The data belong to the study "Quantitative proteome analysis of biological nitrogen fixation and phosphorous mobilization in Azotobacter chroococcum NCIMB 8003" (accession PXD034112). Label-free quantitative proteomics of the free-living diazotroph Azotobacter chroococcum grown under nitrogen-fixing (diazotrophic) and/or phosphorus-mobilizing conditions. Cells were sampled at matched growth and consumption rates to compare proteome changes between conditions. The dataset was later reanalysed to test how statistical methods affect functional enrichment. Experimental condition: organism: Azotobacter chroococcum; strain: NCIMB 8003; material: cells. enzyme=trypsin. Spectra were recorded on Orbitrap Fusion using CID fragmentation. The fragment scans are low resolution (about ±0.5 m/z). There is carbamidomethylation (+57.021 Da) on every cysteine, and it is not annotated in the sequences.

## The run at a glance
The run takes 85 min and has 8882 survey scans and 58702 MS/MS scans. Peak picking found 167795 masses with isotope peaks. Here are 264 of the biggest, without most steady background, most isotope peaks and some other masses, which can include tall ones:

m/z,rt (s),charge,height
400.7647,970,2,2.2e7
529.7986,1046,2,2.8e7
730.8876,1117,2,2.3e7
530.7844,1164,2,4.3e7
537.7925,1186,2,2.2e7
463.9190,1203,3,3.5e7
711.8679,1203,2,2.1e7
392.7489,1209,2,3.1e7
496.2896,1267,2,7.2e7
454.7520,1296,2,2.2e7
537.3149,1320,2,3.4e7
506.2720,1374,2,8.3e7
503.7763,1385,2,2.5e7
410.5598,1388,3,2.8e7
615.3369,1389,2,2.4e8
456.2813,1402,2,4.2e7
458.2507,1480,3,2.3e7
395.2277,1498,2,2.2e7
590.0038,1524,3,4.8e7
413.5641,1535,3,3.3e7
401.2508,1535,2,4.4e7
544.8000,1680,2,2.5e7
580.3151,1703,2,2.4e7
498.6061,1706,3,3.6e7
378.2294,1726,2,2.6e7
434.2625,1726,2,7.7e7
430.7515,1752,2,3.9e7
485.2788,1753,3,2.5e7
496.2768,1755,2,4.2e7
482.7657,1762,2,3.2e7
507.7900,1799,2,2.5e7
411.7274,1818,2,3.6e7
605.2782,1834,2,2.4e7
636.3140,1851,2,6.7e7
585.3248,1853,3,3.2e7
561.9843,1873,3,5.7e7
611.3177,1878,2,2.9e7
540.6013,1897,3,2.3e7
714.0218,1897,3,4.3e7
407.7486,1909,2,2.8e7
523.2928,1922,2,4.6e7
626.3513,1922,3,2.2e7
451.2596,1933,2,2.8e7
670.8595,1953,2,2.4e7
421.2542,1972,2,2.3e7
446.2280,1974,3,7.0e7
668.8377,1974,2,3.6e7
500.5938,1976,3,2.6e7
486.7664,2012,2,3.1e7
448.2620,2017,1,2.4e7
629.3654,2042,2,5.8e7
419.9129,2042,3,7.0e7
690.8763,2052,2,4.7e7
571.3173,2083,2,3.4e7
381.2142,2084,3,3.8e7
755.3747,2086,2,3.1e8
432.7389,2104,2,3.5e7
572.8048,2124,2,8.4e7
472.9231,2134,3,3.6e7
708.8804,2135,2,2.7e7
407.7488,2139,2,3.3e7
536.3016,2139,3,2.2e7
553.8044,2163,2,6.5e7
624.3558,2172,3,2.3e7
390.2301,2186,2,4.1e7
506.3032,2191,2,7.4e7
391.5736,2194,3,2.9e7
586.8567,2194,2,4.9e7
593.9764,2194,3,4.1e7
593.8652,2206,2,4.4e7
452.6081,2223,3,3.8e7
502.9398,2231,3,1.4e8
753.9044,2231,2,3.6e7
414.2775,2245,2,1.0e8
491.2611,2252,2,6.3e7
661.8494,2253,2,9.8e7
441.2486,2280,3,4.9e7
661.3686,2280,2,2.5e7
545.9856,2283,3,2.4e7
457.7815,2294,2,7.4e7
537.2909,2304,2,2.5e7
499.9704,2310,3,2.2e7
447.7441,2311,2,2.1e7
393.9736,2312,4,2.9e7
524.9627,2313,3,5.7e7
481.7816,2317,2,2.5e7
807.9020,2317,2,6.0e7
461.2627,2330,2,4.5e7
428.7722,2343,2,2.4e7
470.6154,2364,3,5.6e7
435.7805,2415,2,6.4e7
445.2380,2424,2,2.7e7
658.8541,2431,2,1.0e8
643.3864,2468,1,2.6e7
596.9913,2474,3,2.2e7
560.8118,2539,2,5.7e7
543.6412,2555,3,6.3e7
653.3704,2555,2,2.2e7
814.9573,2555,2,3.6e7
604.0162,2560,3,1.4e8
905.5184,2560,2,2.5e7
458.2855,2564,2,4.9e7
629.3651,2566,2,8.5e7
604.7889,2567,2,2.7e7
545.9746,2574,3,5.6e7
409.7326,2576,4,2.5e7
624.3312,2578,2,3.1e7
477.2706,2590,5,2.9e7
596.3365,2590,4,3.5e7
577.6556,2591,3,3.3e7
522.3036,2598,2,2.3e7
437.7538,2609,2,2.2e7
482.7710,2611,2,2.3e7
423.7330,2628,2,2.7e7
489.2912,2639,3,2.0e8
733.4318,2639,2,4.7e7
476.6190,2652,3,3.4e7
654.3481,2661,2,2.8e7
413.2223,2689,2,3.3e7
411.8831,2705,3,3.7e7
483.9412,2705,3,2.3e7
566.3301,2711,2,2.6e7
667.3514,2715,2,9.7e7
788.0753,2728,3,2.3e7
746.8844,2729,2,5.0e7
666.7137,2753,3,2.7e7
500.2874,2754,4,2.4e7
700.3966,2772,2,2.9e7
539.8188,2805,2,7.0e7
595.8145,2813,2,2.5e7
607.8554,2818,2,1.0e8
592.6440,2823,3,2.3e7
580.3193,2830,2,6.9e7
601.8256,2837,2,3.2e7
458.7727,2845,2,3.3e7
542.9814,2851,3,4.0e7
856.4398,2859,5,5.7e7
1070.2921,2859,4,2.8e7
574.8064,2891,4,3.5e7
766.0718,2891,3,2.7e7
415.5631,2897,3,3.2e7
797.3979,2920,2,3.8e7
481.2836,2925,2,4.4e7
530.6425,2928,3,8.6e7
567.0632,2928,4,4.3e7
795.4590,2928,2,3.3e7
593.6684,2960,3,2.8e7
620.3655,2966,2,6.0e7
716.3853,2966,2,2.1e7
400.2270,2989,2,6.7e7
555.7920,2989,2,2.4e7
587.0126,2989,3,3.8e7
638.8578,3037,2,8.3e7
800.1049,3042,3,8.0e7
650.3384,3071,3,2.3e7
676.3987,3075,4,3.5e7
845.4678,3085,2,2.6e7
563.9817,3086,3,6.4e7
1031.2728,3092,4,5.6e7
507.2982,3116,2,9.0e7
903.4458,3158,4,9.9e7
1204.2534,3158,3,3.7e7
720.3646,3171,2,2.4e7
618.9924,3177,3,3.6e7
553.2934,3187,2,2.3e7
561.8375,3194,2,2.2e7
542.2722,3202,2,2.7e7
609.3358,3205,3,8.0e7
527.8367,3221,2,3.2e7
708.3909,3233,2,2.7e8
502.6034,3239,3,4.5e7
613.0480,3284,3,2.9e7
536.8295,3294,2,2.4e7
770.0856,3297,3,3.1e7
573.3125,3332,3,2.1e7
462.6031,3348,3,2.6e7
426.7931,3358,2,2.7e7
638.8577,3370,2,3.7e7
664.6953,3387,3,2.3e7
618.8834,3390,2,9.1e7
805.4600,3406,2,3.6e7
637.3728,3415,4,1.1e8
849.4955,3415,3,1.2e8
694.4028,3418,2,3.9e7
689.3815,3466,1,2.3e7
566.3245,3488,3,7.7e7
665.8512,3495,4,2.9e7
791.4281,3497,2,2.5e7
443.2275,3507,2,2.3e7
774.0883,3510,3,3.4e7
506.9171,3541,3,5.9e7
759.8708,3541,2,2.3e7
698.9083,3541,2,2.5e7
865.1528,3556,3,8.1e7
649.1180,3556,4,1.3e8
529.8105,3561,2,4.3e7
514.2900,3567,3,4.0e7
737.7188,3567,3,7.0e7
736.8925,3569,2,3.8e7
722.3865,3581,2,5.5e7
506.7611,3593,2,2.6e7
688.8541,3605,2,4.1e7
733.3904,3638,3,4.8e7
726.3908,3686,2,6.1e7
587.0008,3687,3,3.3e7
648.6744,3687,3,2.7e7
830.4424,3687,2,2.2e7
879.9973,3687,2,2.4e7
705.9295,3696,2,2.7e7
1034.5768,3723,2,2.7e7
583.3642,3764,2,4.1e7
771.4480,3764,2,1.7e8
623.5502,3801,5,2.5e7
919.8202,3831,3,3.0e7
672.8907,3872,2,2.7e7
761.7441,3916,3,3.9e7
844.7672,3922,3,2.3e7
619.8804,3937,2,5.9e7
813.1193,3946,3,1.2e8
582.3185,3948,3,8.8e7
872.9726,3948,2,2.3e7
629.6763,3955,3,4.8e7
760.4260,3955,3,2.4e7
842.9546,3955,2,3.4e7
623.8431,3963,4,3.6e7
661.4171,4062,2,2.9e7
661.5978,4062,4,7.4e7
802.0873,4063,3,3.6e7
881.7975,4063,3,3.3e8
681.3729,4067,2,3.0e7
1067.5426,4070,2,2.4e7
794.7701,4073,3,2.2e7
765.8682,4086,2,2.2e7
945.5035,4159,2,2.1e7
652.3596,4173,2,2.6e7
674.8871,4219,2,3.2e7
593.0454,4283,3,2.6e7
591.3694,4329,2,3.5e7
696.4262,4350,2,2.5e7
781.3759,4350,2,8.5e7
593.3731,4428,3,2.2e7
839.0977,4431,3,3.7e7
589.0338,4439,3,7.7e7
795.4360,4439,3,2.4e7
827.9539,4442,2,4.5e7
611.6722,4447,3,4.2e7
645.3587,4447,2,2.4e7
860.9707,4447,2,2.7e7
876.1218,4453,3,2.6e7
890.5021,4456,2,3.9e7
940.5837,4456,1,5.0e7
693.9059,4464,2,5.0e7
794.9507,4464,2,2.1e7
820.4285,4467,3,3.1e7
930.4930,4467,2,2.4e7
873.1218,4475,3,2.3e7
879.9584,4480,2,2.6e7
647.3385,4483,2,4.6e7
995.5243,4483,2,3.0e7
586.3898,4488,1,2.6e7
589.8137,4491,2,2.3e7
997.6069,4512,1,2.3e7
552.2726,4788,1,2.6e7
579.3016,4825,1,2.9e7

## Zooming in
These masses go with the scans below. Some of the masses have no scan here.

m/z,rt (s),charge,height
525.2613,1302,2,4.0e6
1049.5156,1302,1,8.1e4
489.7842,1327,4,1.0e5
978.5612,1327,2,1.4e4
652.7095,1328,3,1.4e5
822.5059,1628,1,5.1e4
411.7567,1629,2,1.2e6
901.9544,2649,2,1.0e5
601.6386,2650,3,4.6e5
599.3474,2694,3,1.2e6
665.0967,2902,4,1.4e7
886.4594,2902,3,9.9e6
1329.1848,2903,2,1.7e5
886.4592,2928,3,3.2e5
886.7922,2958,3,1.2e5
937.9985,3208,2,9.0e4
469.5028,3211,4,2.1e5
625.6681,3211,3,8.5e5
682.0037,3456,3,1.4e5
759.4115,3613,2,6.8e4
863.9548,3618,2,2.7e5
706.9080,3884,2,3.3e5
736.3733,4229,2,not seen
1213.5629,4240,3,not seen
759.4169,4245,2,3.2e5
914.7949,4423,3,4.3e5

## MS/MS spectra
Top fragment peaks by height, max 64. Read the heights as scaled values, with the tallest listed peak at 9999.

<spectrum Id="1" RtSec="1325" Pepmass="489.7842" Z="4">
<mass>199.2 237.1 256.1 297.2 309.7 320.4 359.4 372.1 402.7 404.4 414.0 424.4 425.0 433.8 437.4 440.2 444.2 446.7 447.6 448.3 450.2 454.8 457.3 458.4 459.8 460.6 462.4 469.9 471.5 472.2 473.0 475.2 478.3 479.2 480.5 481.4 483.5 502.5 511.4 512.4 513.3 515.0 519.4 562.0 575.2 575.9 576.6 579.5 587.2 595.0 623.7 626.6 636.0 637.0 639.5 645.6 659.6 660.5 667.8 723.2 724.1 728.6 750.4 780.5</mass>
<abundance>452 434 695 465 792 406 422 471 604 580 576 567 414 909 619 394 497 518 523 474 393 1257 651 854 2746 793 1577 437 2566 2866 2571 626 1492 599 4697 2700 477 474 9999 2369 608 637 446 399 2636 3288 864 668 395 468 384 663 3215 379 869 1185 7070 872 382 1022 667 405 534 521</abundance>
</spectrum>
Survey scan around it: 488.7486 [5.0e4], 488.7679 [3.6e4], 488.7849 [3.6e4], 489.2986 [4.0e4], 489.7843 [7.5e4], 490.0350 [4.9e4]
ID: RTPRPAAAAEQPAKPAAPR - confident, 99%
Annotation: 639.5 y6 | 750.4 b7 | 575.2 b11(2+) | 659.6 b13(2+) +PA | 511.4 y5 or b4

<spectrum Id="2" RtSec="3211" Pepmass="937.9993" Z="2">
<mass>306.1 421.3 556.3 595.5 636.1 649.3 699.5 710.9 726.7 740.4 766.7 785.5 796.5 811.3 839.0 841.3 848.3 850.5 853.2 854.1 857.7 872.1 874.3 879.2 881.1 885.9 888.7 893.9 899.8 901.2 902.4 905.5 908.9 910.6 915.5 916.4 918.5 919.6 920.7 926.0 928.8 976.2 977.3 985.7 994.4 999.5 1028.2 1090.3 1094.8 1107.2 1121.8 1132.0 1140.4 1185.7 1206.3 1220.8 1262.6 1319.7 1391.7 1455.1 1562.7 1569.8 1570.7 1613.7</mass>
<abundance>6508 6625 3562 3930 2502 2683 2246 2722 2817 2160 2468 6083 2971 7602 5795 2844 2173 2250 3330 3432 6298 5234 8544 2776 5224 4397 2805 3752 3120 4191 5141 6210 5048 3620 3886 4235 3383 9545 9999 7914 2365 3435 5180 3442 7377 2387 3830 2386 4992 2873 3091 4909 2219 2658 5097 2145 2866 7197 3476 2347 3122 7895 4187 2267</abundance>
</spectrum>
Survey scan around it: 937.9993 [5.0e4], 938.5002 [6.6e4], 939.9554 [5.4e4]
ID: KALTAAGGDIEKAIDDMR - confident, 99%
Annotation: 306.1 y2 +MR | 421.3 y3 +D | 649.3 y5 +ID | 848.3 y7 +KA | 977.3 y8 +E | 1090.3 y9 +I | 1262.6 y11 +GD | 1319.7 y12 +G | 1562.7 y15 +TAA | 874.3 y17(2+) +AL | 556.3 b6 | 785.5 b9 +GGD | 1569.8 b16 | 999.5 a11 | 928.8 precursor-H2O(2+) | 1570.7 b16+i

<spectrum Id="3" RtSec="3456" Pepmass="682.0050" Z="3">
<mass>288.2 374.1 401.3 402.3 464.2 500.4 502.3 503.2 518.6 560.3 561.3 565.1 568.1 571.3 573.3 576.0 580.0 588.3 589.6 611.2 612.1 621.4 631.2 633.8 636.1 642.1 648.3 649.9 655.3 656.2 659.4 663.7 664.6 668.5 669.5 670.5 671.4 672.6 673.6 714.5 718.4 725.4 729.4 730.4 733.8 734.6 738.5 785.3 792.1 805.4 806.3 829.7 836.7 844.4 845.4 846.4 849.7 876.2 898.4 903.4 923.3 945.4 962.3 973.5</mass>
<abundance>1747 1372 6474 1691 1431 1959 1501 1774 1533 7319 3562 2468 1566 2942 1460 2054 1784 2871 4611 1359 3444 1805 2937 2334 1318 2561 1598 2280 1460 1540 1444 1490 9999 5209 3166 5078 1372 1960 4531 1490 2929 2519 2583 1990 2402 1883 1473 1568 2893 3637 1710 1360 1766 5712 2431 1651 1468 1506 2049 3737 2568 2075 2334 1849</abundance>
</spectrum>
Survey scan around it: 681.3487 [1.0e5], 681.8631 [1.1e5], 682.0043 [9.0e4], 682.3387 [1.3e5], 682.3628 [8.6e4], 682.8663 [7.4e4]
ID: QAFDELVLHDASSAGEAAGR - confident, 99%
Annotation: 374.1 y4 | 503.2 y5 +E | 560.3 y6 +G | 631.2 y7 +A | 718.4 y8 +S | 805.4 y9 +S | 565.1 y12(2+) +HDA | 621.4 y13(2+) +L | 792.1 y16(2+) +ELV | 849.7 y17(2+) +D | 923.3 y18(2+) +F | 573.3 b5-H2O | 785.3 b7-H2O | 561.3 y6+i | 806.3 y9+i

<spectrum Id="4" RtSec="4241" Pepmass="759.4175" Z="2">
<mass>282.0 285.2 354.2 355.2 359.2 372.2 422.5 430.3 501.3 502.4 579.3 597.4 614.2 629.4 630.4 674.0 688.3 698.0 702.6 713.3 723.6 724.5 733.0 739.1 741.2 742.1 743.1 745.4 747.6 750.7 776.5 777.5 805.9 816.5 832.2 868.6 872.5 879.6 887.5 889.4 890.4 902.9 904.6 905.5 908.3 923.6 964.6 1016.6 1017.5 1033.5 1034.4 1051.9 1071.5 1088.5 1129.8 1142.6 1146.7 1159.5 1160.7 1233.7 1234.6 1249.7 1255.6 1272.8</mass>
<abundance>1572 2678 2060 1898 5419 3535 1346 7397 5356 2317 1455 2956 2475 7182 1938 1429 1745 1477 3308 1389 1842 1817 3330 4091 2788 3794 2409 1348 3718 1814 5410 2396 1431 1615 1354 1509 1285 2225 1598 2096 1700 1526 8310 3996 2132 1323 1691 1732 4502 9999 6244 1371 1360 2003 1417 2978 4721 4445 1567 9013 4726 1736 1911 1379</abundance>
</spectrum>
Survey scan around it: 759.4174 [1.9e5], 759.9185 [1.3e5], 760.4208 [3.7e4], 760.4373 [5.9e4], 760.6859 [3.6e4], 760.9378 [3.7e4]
ID: NGLSLEQFQAALAR - confident, 99%
Annotation: 359.2 y3 +LAR | 430.3 y4 +A | 501.3 y5 +A | 629.4 y6 +Q | 776.5 y7 +F | 904.6 y8 +Q | 1033.5 y9 +E | 1146.7 y10 +L | 1233.7 y11 +S | 674.0 y12(2+) +L | 702.6 y13(2+) +G | 285.2 b3 +NGL | 372.2 b4 +S | 614.2 b6 +LE | 889.4 b8 +QF | 1017.5 b9 +Q | 1088.5 b10 +A | 1159.5 b11 +A | 1272.8 b12 +L | 887.5 y8-NH3 | 354.2 b4-H2O | 872.5 b8-NH3 | 1071.5 b10-NH3 | 1255.6 b12-NH3 | 750.7 precursor-H2O(2+) | 502.4 y5+i | 630.4 y6+i | 777.5 y7+i | 905.5 y8+i | 1034.4 y9+i | 1160.7 b11+i | 1234.6 y11+i

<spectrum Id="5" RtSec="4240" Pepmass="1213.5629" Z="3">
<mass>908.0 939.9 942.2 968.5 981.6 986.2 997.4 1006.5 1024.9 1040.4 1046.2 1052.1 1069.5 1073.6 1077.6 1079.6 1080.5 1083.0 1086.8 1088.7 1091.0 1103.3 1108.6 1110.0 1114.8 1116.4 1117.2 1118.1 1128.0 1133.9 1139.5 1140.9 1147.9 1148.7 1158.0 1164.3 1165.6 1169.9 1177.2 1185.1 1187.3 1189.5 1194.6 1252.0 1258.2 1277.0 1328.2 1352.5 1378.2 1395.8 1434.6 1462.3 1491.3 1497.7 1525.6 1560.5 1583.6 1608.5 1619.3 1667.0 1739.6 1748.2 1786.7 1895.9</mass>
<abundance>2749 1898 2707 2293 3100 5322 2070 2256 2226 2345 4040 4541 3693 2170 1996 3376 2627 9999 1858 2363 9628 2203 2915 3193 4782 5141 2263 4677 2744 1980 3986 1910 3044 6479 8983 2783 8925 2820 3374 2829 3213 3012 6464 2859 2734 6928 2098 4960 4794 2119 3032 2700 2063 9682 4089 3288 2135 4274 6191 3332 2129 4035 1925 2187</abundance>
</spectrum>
ID: not identified

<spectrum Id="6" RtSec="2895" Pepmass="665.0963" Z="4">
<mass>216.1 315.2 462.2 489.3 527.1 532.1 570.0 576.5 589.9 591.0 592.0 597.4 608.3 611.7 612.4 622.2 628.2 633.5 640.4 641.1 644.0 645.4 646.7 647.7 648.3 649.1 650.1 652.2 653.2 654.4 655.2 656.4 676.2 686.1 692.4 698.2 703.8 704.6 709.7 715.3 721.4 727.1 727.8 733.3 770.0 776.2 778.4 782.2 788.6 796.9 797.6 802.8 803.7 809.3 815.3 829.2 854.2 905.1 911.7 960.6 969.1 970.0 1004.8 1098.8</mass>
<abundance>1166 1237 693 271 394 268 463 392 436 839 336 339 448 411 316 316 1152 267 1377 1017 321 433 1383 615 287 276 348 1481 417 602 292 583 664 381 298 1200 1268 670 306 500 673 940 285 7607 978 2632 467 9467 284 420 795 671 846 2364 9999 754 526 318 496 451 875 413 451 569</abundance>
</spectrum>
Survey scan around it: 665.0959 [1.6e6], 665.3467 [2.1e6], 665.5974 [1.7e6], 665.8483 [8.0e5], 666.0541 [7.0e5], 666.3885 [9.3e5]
ID: SQVFSTADDNQNAVTIHVLQGERK - confident, 99%
Annotation: 489.3 y4 | 591.0 y10(2+) | 733.3 y13(2+) +NAV | 796.9 y14(2+) +Q | 911.7 y16(2+) +DN | 969.1 y17(2+) +D | 646.7 y17(3+) | 1004.8 y18(2+) +A | 703.8 y19(3+) +T | 782.2 y21(3+) +FS | 216.1 b2 +SQ | 315.2 b3 +V | 462.2 b4 +F | 721.4 b7 +STA | 654.4 b12(2+) | 640.4 y11(2+) or y17-H2O(3+)

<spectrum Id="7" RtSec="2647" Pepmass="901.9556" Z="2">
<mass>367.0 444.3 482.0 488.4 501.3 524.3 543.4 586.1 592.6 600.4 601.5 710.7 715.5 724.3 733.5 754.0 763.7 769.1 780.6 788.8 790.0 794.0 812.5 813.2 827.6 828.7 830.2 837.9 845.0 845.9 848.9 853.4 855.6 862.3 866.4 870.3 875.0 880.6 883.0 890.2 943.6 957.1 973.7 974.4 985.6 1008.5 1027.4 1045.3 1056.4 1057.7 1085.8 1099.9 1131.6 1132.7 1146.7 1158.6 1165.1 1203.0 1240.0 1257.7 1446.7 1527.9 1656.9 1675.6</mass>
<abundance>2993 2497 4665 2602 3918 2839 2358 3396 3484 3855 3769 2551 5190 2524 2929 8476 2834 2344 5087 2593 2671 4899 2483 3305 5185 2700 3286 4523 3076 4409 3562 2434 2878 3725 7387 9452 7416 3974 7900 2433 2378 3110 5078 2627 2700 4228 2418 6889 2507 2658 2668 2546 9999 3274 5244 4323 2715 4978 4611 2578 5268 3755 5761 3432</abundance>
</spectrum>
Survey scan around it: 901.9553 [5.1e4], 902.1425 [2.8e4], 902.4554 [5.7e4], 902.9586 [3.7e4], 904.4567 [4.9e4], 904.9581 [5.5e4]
ID: AGDLDEASAQEAVKAAEK - confident, 99%
Annotation: 973.7 y9 | 1131.6 y11 +SA | 1203.0 y12 +A | 1446.7 y14 +DE | 724.3 y14(2+) | 780.6 y15(2+) +L | 1158.6 b12 | 1257.7 b13 +V | 1527.9 b16 +KAA | 1656.9 b17 +E | 812.5 b9-H2O | 444.3 a5 | 1132.7 y11+i

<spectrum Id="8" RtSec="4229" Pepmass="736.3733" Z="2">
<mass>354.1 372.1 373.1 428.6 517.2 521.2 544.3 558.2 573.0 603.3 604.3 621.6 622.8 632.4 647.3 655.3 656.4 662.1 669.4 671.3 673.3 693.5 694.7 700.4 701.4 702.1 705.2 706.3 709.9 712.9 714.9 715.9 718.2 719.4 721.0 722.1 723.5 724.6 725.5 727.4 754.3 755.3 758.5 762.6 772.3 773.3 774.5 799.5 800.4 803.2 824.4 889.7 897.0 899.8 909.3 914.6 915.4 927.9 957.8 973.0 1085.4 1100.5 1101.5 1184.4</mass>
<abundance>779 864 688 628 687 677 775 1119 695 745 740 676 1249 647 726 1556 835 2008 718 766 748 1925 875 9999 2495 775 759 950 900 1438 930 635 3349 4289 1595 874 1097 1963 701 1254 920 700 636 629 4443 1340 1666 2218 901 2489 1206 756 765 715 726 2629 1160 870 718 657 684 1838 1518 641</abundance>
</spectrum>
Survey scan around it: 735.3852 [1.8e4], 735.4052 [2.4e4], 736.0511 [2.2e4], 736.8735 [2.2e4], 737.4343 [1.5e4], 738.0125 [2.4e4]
ID: GADGAWDVPSLDLR - probable, 90%
Annotation: 603.3 y5 | 700.4 y6 +P | 799.5 y7 +V | 914.6 y8 +D | 1100.5 y9 +W | 372.1 b5 | 558.2 b6 +W | 673.3 b7 +D | 772.3 b8 +V | 1184.4 b12 | 354.1 b5-H2O | 655.3 b7-H2O | 754.3 b8-H2O | 727.4 precursor-H2O(2+) | 656.4 b7-H2O+i | 701.4 y6+i | 773.3 b8+i | 800.4 y7+i | 915.4 y8+i | 1101.5 y9+i

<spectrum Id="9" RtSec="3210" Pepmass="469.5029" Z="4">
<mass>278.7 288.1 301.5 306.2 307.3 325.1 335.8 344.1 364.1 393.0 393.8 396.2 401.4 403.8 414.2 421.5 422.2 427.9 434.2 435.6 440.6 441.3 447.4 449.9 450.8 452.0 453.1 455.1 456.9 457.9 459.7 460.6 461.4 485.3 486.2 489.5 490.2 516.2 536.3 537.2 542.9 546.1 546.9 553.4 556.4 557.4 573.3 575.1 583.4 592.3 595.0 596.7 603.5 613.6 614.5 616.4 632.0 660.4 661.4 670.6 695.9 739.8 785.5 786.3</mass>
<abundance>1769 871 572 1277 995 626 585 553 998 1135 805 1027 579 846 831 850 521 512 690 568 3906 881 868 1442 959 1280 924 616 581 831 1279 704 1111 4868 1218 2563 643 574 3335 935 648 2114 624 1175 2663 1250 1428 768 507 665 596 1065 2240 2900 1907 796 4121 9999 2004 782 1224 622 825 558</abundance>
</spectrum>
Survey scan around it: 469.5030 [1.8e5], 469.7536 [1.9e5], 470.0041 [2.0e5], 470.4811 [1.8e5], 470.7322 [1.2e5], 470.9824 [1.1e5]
ID: KALTAAGGDIEKAIDDMR - confident, 99%
Annotation: 306.2 y2 +MR | 536.3 y4 +DD | 546.1 y9(2+) | 603.5 y10(2+) +D | 632.0 y11(2+) +G | 660.4 y12(2+) +G | 695.9 y13(2+) +A | 414.2 b4 | 485.3 b5 +A | 556.4 b6 +A | 278.7 b6(2+) | 335.8 b8(2+) +GG | 449.9 b10(2+) +DI | 785.5 b9 or b16(2+) | 486.2 b5+i | 537.2 y4+i | 557.4 b6+i

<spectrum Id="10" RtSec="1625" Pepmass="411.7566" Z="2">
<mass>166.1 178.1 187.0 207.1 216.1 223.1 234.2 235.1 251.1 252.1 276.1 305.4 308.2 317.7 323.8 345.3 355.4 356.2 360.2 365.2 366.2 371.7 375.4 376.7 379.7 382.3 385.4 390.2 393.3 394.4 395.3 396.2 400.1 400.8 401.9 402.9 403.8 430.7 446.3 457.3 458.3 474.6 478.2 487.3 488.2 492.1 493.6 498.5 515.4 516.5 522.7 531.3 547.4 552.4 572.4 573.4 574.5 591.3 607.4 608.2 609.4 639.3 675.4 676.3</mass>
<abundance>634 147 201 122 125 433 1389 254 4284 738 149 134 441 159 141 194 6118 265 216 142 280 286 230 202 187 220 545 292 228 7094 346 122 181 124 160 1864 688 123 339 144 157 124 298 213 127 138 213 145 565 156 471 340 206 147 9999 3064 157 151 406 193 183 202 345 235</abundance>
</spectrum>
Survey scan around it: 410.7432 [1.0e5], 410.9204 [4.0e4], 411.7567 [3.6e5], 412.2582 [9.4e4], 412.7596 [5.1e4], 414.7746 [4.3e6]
ID: IHGGILGR - probable, 90%
Annotation: 515.4 y5 | 572.4 y6 +G | 355.4 y7(2+) +H | 251.1 b2 +IH | 308.2 b3 +G | 478.2 b5 +GI | 234.2 b2-NH3 | 223.1 a2 | 402.9 precursor-H2O(2+) | 516.5 y5+i | 573.4 y6+i

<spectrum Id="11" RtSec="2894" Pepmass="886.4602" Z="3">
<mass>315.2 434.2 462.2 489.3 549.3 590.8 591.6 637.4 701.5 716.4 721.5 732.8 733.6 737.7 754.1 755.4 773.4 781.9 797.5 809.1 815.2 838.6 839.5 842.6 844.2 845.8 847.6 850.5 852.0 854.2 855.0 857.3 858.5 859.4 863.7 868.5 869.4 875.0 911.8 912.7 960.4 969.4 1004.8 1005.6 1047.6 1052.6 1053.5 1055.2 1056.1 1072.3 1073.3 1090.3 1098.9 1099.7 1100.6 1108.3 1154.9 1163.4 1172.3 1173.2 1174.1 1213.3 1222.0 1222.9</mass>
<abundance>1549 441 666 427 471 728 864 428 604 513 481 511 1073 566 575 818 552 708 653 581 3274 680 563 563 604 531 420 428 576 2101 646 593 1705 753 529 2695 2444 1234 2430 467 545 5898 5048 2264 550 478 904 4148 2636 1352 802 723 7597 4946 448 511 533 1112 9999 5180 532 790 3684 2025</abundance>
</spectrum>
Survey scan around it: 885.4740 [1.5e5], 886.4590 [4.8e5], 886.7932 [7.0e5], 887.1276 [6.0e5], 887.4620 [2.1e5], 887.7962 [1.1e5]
Same neutral mass as scan 6, in a different charge state and at about the same time. The peaks in common include scan 6's b3, b4, b7, y4, y16(2+), y17(2+) and y18(2+).
ID: SQVFSTADDNQNAVTIHVLQGERK - probable, 90%
Annotation: 489.3 y4 | 854.2 y15(2+) | 911.8 y16(2+) +D | 969.4 y17(2+) +D | 1004.8 y18(2+) +A | 1055.2 y19(2+) +T | 1098.9 y20(2+) +S | 1172.3 y21(2+) +F | 1222.0 y22(2+) +V | 815.2 y22(3+) | 315.2 b3 +SQV | 462.2 b4 +F | 549.3 b5 +S | 721.5 b7 +TA

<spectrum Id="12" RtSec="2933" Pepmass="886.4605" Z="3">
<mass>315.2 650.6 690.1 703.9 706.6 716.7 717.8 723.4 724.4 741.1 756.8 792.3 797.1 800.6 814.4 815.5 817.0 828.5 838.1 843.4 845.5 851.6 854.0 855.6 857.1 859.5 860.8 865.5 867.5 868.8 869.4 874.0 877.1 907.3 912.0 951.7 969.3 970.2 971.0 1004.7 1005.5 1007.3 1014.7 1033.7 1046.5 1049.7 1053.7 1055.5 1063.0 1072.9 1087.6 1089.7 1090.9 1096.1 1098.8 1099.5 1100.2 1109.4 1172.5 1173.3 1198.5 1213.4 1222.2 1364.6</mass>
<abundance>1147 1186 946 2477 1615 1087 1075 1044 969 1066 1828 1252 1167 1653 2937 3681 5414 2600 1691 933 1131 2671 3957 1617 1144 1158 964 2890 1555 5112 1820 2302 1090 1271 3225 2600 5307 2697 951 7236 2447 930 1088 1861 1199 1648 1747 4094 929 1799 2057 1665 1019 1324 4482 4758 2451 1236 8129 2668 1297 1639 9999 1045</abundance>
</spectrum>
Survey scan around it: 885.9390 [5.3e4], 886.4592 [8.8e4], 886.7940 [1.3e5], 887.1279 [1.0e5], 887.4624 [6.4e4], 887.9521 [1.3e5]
Same precursor as scan 11. The peaks in common include that scan's b3, y15(2+), y17(2+), y18(2+), y19(2+), y20(2+) and y21(2+).
ID: SQVFSTADDNQNAVTIHVLQGERK - probable, 90%
Annotation: 797.1 y14(2+) | 854.0 y15(2+) +N | 969.3 y17(2+) +DD | 1004.7 y18(2+) +A | 1055.5 y19(2+) +T | 703.9 y19(3+) | 1098.8 y20(2+) +S | 1172.5 y21(2+) +F | 315.2 b3 +SQV | 690.1 b13(2+)

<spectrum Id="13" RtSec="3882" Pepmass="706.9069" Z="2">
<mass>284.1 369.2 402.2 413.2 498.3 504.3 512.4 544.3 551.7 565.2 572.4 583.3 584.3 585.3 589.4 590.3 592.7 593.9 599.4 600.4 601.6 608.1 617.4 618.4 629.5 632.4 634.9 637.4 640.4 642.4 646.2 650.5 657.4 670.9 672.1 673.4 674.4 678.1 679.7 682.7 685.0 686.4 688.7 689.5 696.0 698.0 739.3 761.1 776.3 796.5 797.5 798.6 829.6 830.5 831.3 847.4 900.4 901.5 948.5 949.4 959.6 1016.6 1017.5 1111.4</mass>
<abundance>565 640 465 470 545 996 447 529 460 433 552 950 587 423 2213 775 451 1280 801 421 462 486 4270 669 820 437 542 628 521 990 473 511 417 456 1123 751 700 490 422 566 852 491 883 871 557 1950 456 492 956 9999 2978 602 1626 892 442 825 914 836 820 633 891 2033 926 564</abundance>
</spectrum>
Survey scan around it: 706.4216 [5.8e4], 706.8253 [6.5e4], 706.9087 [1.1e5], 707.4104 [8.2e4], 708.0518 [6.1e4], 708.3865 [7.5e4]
ID: LLGLGYPGGPEIAR - probable, 95% / LIGLGYPGGPEIAR - unlikely, 5%
Annotation, assuming the first: 642.4 y6 | 796.5 y8 +PG | 959.6 y9 +Y | 1016.6 y10 +G | 593.9 y12(2+) +GL | 650.5 y13(2+) +L | 284.1 b3 +LLG | 617.4 b6 +LGY | 599.4 b6-H2O | 589.4 a6 | 686.4 a7 | 698.0 precursor-H2O(2+) | 618.4 b6+i | 797.5 y8+i | 1017.5 y10+i

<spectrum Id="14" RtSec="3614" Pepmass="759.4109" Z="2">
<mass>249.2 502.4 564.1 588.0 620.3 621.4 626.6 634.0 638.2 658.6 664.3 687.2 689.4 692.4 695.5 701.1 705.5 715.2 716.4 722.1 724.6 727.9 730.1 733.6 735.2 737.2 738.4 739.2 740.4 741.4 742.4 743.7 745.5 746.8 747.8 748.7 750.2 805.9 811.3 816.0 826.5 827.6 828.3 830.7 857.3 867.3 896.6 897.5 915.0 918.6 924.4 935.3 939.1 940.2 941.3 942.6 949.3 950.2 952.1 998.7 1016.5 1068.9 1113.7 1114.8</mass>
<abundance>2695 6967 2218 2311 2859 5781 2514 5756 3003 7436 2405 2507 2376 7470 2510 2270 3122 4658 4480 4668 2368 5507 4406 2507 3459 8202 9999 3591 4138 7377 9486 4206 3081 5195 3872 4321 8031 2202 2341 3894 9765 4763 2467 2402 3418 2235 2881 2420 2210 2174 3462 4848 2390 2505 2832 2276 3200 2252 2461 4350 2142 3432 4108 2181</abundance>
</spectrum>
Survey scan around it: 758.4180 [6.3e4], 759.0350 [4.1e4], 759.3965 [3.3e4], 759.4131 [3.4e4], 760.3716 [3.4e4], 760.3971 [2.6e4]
ID: YLQDGDPAGVTLLR - confident, 99%
Annotation: 502.4 y4 | 658.6 y6 +GV | 826.5 y8 +PA | 998.7 y10 +GD | 1113.7 y11 +D | 621.4 y12(2+) +Q | 692.4 b6 | 1016.5 b10 | 249.2 a2 | 664.3 a6 | 750.2 precursor-H2O(2+) | 827.6 y8+i | 1114.8 y11+i

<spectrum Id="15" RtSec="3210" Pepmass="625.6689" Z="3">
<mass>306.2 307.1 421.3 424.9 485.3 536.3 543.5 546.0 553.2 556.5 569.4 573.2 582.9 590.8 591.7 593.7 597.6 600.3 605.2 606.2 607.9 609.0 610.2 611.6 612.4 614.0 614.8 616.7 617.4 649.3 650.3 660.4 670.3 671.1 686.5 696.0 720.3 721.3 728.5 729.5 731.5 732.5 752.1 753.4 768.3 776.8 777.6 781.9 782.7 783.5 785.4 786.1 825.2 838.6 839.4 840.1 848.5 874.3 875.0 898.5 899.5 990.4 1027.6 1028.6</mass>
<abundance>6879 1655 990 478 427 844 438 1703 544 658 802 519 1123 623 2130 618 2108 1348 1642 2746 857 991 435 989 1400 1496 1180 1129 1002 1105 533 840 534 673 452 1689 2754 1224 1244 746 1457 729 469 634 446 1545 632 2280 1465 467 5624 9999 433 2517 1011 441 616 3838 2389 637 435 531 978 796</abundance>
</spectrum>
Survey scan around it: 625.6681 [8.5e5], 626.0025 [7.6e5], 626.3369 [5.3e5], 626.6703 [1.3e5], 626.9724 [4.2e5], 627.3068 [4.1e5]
The same neutral mass as scan 2, in a different charge state and at about the same time. Shared peaks include scan 2's y2, y3, y5, y7 and y17(2+).
ID: KALTAAGGDIEKAIDDMR - confident, 99%
Annotation: 306.2 y2 +MR | 421.3 y3 +D | 536.3 y4 +D | 649.3 y5 +I | 720.3 y6 +A | 848.5 y7 +K | 424.9 y7(2+) | 546.0 y9(2+) +IE | 660.4 y12(2+) +GGD | 696.0 y13(2+) +A | 731.5 y14(2+) +A | 781.9 y15(2+) +T | 838.6 y16(2+) +L | 874.3 y17(2+) +A | 485.3 b5 | 898.5 b10 | 1027.6 b11 +E | 614.0 b13(2+) +KA | 569.4 b12-H2O(2+) | 785.4 b9 or b16(2+) | 650.3 y5+i | 721.3 y6+i | 899.5 b10+i | 1028.6 b11+i

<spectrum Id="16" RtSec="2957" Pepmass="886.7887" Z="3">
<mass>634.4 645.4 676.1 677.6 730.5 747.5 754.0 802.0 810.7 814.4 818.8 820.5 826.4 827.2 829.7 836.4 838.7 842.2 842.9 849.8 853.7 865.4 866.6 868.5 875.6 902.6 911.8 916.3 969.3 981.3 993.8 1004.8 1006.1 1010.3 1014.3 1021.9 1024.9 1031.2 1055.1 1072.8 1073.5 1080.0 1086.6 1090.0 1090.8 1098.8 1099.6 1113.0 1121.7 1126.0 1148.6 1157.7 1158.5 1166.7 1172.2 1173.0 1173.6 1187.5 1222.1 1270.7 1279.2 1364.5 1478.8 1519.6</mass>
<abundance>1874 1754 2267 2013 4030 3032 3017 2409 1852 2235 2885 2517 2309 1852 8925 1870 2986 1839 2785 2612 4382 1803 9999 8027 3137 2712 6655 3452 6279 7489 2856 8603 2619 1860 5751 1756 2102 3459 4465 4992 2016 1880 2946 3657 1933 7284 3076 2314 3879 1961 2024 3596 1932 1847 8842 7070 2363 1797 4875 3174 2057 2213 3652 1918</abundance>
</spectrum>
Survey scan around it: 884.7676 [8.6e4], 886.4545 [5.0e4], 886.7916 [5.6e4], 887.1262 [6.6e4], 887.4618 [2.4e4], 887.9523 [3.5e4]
ID: SQVFSTADDNQN[+0.9840]AVTIHVLQGERK - unlikely, 35% / SQVFSTADDN[+0.9840]QNAVTIHVLQGERK - unlikely, 20% / SQVFSTADDNQ[+0.9840]NAVTIHVLQGERK - unlikely, 10% / SQ[+0.9840]VFSTADDNQNAVTIHVLQGERK - unlikely, 10% / anything else - unlikely, 25%
Annotation, assuming the first: 730.5 y6 | 829.7 y7 +V | 676.1 y12(2+) | 1222.1 y22(2+) | 836.4 b8 | 1478.8 b14 | 1021.9 b19(2+)

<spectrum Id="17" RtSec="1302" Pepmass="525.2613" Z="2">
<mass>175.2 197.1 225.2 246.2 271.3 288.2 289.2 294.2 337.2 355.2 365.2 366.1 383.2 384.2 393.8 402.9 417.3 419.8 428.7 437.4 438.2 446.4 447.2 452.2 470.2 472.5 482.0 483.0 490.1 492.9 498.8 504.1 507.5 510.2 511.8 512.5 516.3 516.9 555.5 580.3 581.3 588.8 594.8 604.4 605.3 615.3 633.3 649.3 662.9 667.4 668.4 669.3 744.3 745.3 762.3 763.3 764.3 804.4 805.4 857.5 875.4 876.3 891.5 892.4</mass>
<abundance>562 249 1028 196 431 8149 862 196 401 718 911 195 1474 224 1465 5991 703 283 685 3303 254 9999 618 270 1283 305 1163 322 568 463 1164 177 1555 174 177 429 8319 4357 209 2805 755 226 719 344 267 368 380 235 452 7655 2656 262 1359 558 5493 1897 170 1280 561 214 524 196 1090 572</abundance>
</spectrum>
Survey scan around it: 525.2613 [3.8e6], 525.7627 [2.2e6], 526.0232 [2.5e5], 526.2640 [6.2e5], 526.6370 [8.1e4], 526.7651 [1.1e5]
ID: SASHSYEIR - confident, 99%
Annotation: 175.2 y1 +R | 288.2 y2 +I | 417.3 y3 +E | 580.3 y4 +Y | 667.4 y5 +S | 804.4 y6 +H | 402.9 y6(2+) | 891.5 y7 +S | 446.4 y7(2+) | 482.0 y8(2+) +A | 246.2 b3 +SAS | 383.2 b4 +H | 470.2 b5 +S | 633.3 b6 +Y | 762.3 b7 +E | 875.4 b8 +I | 271.3 y2-NH3 | 649.3 y5-H2O | 393.8 y6-H2O(2+) | 437.4 y7-H2O(2+) | 365.2 b4-H2O | 452.2 b5-H2O | 615.3 b6-H2O | 744.3 b7-H2O | 857.5 b8-H2O | 355.2 a4 | 516.3 precursor-H2O(2+) | 384.2 b4+i | 581.3 y4+i | 668.4 y5+i | 745.3 b7-H2O+i | 763.3 b7+i | 805.4 y6+i | 876.3 b8+i | 892.4 y7+i

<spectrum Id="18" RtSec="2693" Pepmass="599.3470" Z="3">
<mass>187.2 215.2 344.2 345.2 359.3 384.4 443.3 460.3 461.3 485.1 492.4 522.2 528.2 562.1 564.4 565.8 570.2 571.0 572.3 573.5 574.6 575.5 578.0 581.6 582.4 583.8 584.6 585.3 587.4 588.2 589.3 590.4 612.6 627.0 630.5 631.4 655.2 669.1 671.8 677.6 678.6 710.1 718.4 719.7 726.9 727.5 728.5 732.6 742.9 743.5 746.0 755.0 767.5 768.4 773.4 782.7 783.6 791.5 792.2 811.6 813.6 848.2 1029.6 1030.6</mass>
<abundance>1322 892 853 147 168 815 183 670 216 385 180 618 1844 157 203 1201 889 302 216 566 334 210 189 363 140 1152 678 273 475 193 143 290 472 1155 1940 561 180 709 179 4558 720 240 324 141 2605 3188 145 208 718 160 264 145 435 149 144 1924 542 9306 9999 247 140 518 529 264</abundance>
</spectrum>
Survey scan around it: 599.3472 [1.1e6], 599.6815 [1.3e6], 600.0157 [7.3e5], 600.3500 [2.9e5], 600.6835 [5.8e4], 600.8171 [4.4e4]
ID: TLEVTLRSEHGLTAIR - confident, 99%
Annotation: 460.3 y4 | 573.5 y5 +L | 630.5 y6 +G | 767.5 y7 +H | 384.4 y7(2+) | 570.2 y10(2+) +RSE | 627.0 y11(2+) +L | 677.6 y12(2+) +T | 726.9 y13(2+) +V | 791.5 y14(2+) +E | 528.2 y14(3+) | 848.2 y15(2+) +L | 565.8 y15(3+) | 215.2 b2 +TL | 344.2 b3 +E | 813.6 b7 | 1029.6 b9 +SE | 583.8 b10(2+) +H | 811.6 b15(2+) | 782.7 y14-H2O(2+) | 746.0 b14-H2O(2+) | 187.2 a2 | 461.3 y4+i | 631.4 y6+i | 768.4 y7+i | 1030.6 b9+i

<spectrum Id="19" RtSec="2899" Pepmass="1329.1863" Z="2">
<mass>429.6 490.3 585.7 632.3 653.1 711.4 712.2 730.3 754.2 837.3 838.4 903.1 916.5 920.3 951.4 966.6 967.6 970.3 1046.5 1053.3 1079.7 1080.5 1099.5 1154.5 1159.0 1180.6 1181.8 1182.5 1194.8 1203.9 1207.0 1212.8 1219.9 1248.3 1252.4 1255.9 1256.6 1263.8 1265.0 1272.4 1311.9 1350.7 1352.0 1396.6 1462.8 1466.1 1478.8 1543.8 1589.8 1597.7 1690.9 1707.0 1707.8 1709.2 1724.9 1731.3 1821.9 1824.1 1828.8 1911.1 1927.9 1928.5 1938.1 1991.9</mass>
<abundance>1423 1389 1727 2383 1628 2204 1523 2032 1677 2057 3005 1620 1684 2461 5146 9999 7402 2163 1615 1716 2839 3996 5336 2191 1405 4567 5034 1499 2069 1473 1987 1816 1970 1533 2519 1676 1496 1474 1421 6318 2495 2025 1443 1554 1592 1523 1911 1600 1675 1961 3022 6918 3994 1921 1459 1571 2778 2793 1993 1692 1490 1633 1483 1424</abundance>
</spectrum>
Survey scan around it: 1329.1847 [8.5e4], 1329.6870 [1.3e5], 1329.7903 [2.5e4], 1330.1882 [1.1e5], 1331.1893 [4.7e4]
ID: SQVFSTADDNQNAVTIHVLQGERK - probable, 90%
Annotation: 966.6 y8 | 1079.7 y9 +I | 1180.6 y10 +T | 1707.0 y15 | 1821.9 y16 +D | 951.4 b9 | 1828.8 b17 | 1927.9 b18 +V | 1212.8 y22-H2O(2+) | 632.3 b6-H2O | 1350.7 y12 or a13 | 967.6 y8+i | 1707.8 y15+i

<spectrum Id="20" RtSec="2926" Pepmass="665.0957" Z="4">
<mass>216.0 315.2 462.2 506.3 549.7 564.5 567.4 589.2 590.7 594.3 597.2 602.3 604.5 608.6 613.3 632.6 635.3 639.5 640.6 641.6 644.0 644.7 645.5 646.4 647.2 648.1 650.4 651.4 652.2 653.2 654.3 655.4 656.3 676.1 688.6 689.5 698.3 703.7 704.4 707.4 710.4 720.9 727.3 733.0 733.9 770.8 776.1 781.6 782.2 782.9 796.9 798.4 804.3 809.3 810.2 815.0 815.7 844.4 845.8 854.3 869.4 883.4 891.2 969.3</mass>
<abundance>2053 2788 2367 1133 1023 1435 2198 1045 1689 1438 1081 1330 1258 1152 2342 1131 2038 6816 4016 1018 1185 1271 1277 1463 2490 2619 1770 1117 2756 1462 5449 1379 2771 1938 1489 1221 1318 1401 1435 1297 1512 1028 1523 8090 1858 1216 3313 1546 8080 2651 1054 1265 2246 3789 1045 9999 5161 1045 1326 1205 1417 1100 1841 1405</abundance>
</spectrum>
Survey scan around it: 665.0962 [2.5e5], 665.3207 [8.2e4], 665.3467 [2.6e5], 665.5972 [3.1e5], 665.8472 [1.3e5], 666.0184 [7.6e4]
The same precursor as scan 6. Shared peaks include that scan's b2, b3, b4, b12(2+), y14(2+), y17(2+) and y21(3+).
ID: SQVFSTADDNQNAVTIHVLQGERK - confident, 99%
Annotation: 676.1 y12(2+) | 796.9 y14(2+) +QN | 854.3 y15(2+) +N | 969.3 y17(2+) +DD | 782.2 y21(3+) | 815.0 y22(3+) +V | 216.0 b2 +SQ | 315.2 b3 +V | 462.2 b4 +F | 650.4 b6 +ST | 654.3 b12(2+) | 733.0 y13(2+) or y20(3+)

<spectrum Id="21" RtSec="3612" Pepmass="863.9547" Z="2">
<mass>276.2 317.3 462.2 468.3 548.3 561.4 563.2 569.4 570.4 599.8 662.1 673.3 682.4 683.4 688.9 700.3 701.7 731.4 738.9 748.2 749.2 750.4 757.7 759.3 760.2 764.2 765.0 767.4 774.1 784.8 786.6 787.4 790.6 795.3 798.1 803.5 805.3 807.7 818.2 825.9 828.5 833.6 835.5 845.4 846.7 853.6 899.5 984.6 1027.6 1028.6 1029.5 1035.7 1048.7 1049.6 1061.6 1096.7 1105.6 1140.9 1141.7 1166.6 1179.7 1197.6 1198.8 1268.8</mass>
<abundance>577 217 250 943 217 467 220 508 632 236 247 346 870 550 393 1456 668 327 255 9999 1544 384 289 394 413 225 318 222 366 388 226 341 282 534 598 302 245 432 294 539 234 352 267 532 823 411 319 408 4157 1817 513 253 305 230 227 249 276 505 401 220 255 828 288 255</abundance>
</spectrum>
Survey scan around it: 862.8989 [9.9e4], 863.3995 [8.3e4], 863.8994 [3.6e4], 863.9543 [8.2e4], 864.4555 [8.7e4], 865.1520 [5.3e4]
ID: TMPEAGLPQLQVADTR - confident, 99%
Annotation: 276.2 y2 +TR | 462.2 y4 +AD | 561.4 y5 +V | 1027.6 y9 | 1197.6 y11 +GL | 1268.8 y12 +A | 748.2 y14(2+) +PE | 700.3 b7 | 1166.6 b11 | 1179.7 y11-H2O | 569.4 b6-H2O | 682.4 b7-H2O | 1028.6 y9+i

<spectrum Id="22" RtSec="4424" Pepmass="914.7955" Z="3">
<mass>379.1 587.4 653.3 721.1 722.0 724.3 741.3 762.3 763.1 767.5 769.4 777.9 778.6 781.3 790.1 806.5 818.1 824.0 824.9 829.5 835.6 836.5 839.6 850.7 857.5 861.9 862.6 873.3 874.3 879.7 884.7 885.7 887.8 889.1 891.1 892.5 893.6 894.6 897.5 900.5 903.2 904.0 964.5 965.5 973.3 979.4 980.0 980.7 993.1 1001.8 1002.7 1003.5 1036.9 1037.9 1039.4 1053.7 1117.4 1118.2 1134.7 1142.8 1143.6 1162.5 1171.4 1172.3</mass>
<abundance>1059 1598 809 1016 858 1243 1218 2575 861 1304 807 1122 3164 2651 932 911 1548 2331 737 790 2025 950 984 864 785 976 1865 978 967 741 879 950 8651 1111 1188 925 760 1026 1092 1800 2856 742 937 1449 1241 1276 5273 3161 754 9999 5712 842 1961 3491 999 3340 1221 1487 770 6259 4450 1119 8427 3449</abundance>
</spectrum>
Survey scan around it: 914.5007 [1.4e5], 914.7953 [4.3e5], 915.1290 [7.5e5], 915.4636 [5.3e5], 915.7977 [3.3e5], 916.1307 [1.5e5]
ID: ASDQGPNAGQFDNGPLMEQILDLRR - probable, 90%
Annotation: 587.4 y9(2+) | 721.1 y12(2+) +GPL | 777.9 y13(2+) +N | 835.6 y14(2+) +D | 973.3 y16(2+) +QF | 1001.8 y17(2+) +G | 1036.9 y18(2+) +A | 1142.8 y20(2+) +PN | 762.3 y20(3+) | 1171.4 y21(2+) +G | 824.0 y22(3+) +Q | 741.3 b8 | 979.4 b19(2+) | 767.5 y6-H2O | 653.3 b7-NH3 | 781.3 b9-NH3 or y21(3+)

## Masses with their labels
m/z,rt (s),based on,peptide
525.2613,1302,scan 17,SASHSYEIR
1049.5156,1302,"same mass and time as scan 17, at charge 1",SASHSYEIR
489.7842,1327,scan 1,RTPRPAAAAEQPAKPAAPR
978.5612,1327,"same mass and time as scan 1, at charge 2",RTPRPAAAAEQPAKPAAPR
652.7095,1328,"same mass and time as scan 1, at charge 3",RTPRPAAAAEQPAKPAAPR
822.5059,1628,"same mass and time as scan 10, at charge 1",IHGGILGR
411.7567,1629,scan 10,IHGGILGR
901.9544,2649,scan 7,AGDLDEASAQEAVKAAEK
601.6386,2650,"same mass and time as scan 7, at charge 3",AGDLDEASAQEAVKAAEK
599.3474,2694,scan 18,TLEVTLRSEHGLTAIR
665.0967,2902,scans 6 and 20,SQVFSTADDNQNAVTIHVLQGERK
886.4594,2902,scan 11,SQVFSTADDNQNAVTIHVLQGERK
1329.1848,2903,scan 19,SQVFSTADDNQNAVTIHVLQGERK
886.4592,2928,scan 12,SQVFSTADDNQNAVTIHVLQGERK
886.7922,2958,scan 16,SQVFSTADDNQN[+0.9840]AVTIHVLQGERK (only a guess)
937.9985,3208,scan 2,KALTAAGGDIEKAIDDMR
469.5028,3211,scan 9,KALTAAGGDIEKAIDDMR
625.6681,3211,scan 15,KALTAAGGDIEKAIDDMR
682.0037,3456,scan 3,QAFDELVLHDASSAGEAAGR
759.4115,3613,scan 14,YLQDGDPAGVTLLR
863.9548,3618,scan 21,TMPEAGLPQLQVADTR
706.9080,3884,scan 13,LLGLGYPGGPEIAR
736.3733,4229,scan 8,GADGAWDVPSLDLR
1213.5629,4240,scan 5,unknown
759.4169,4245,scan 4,NGLSLEQFQAALAR
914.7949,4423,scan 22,ASDQGPNAGQFDNGPLMEQILDLRR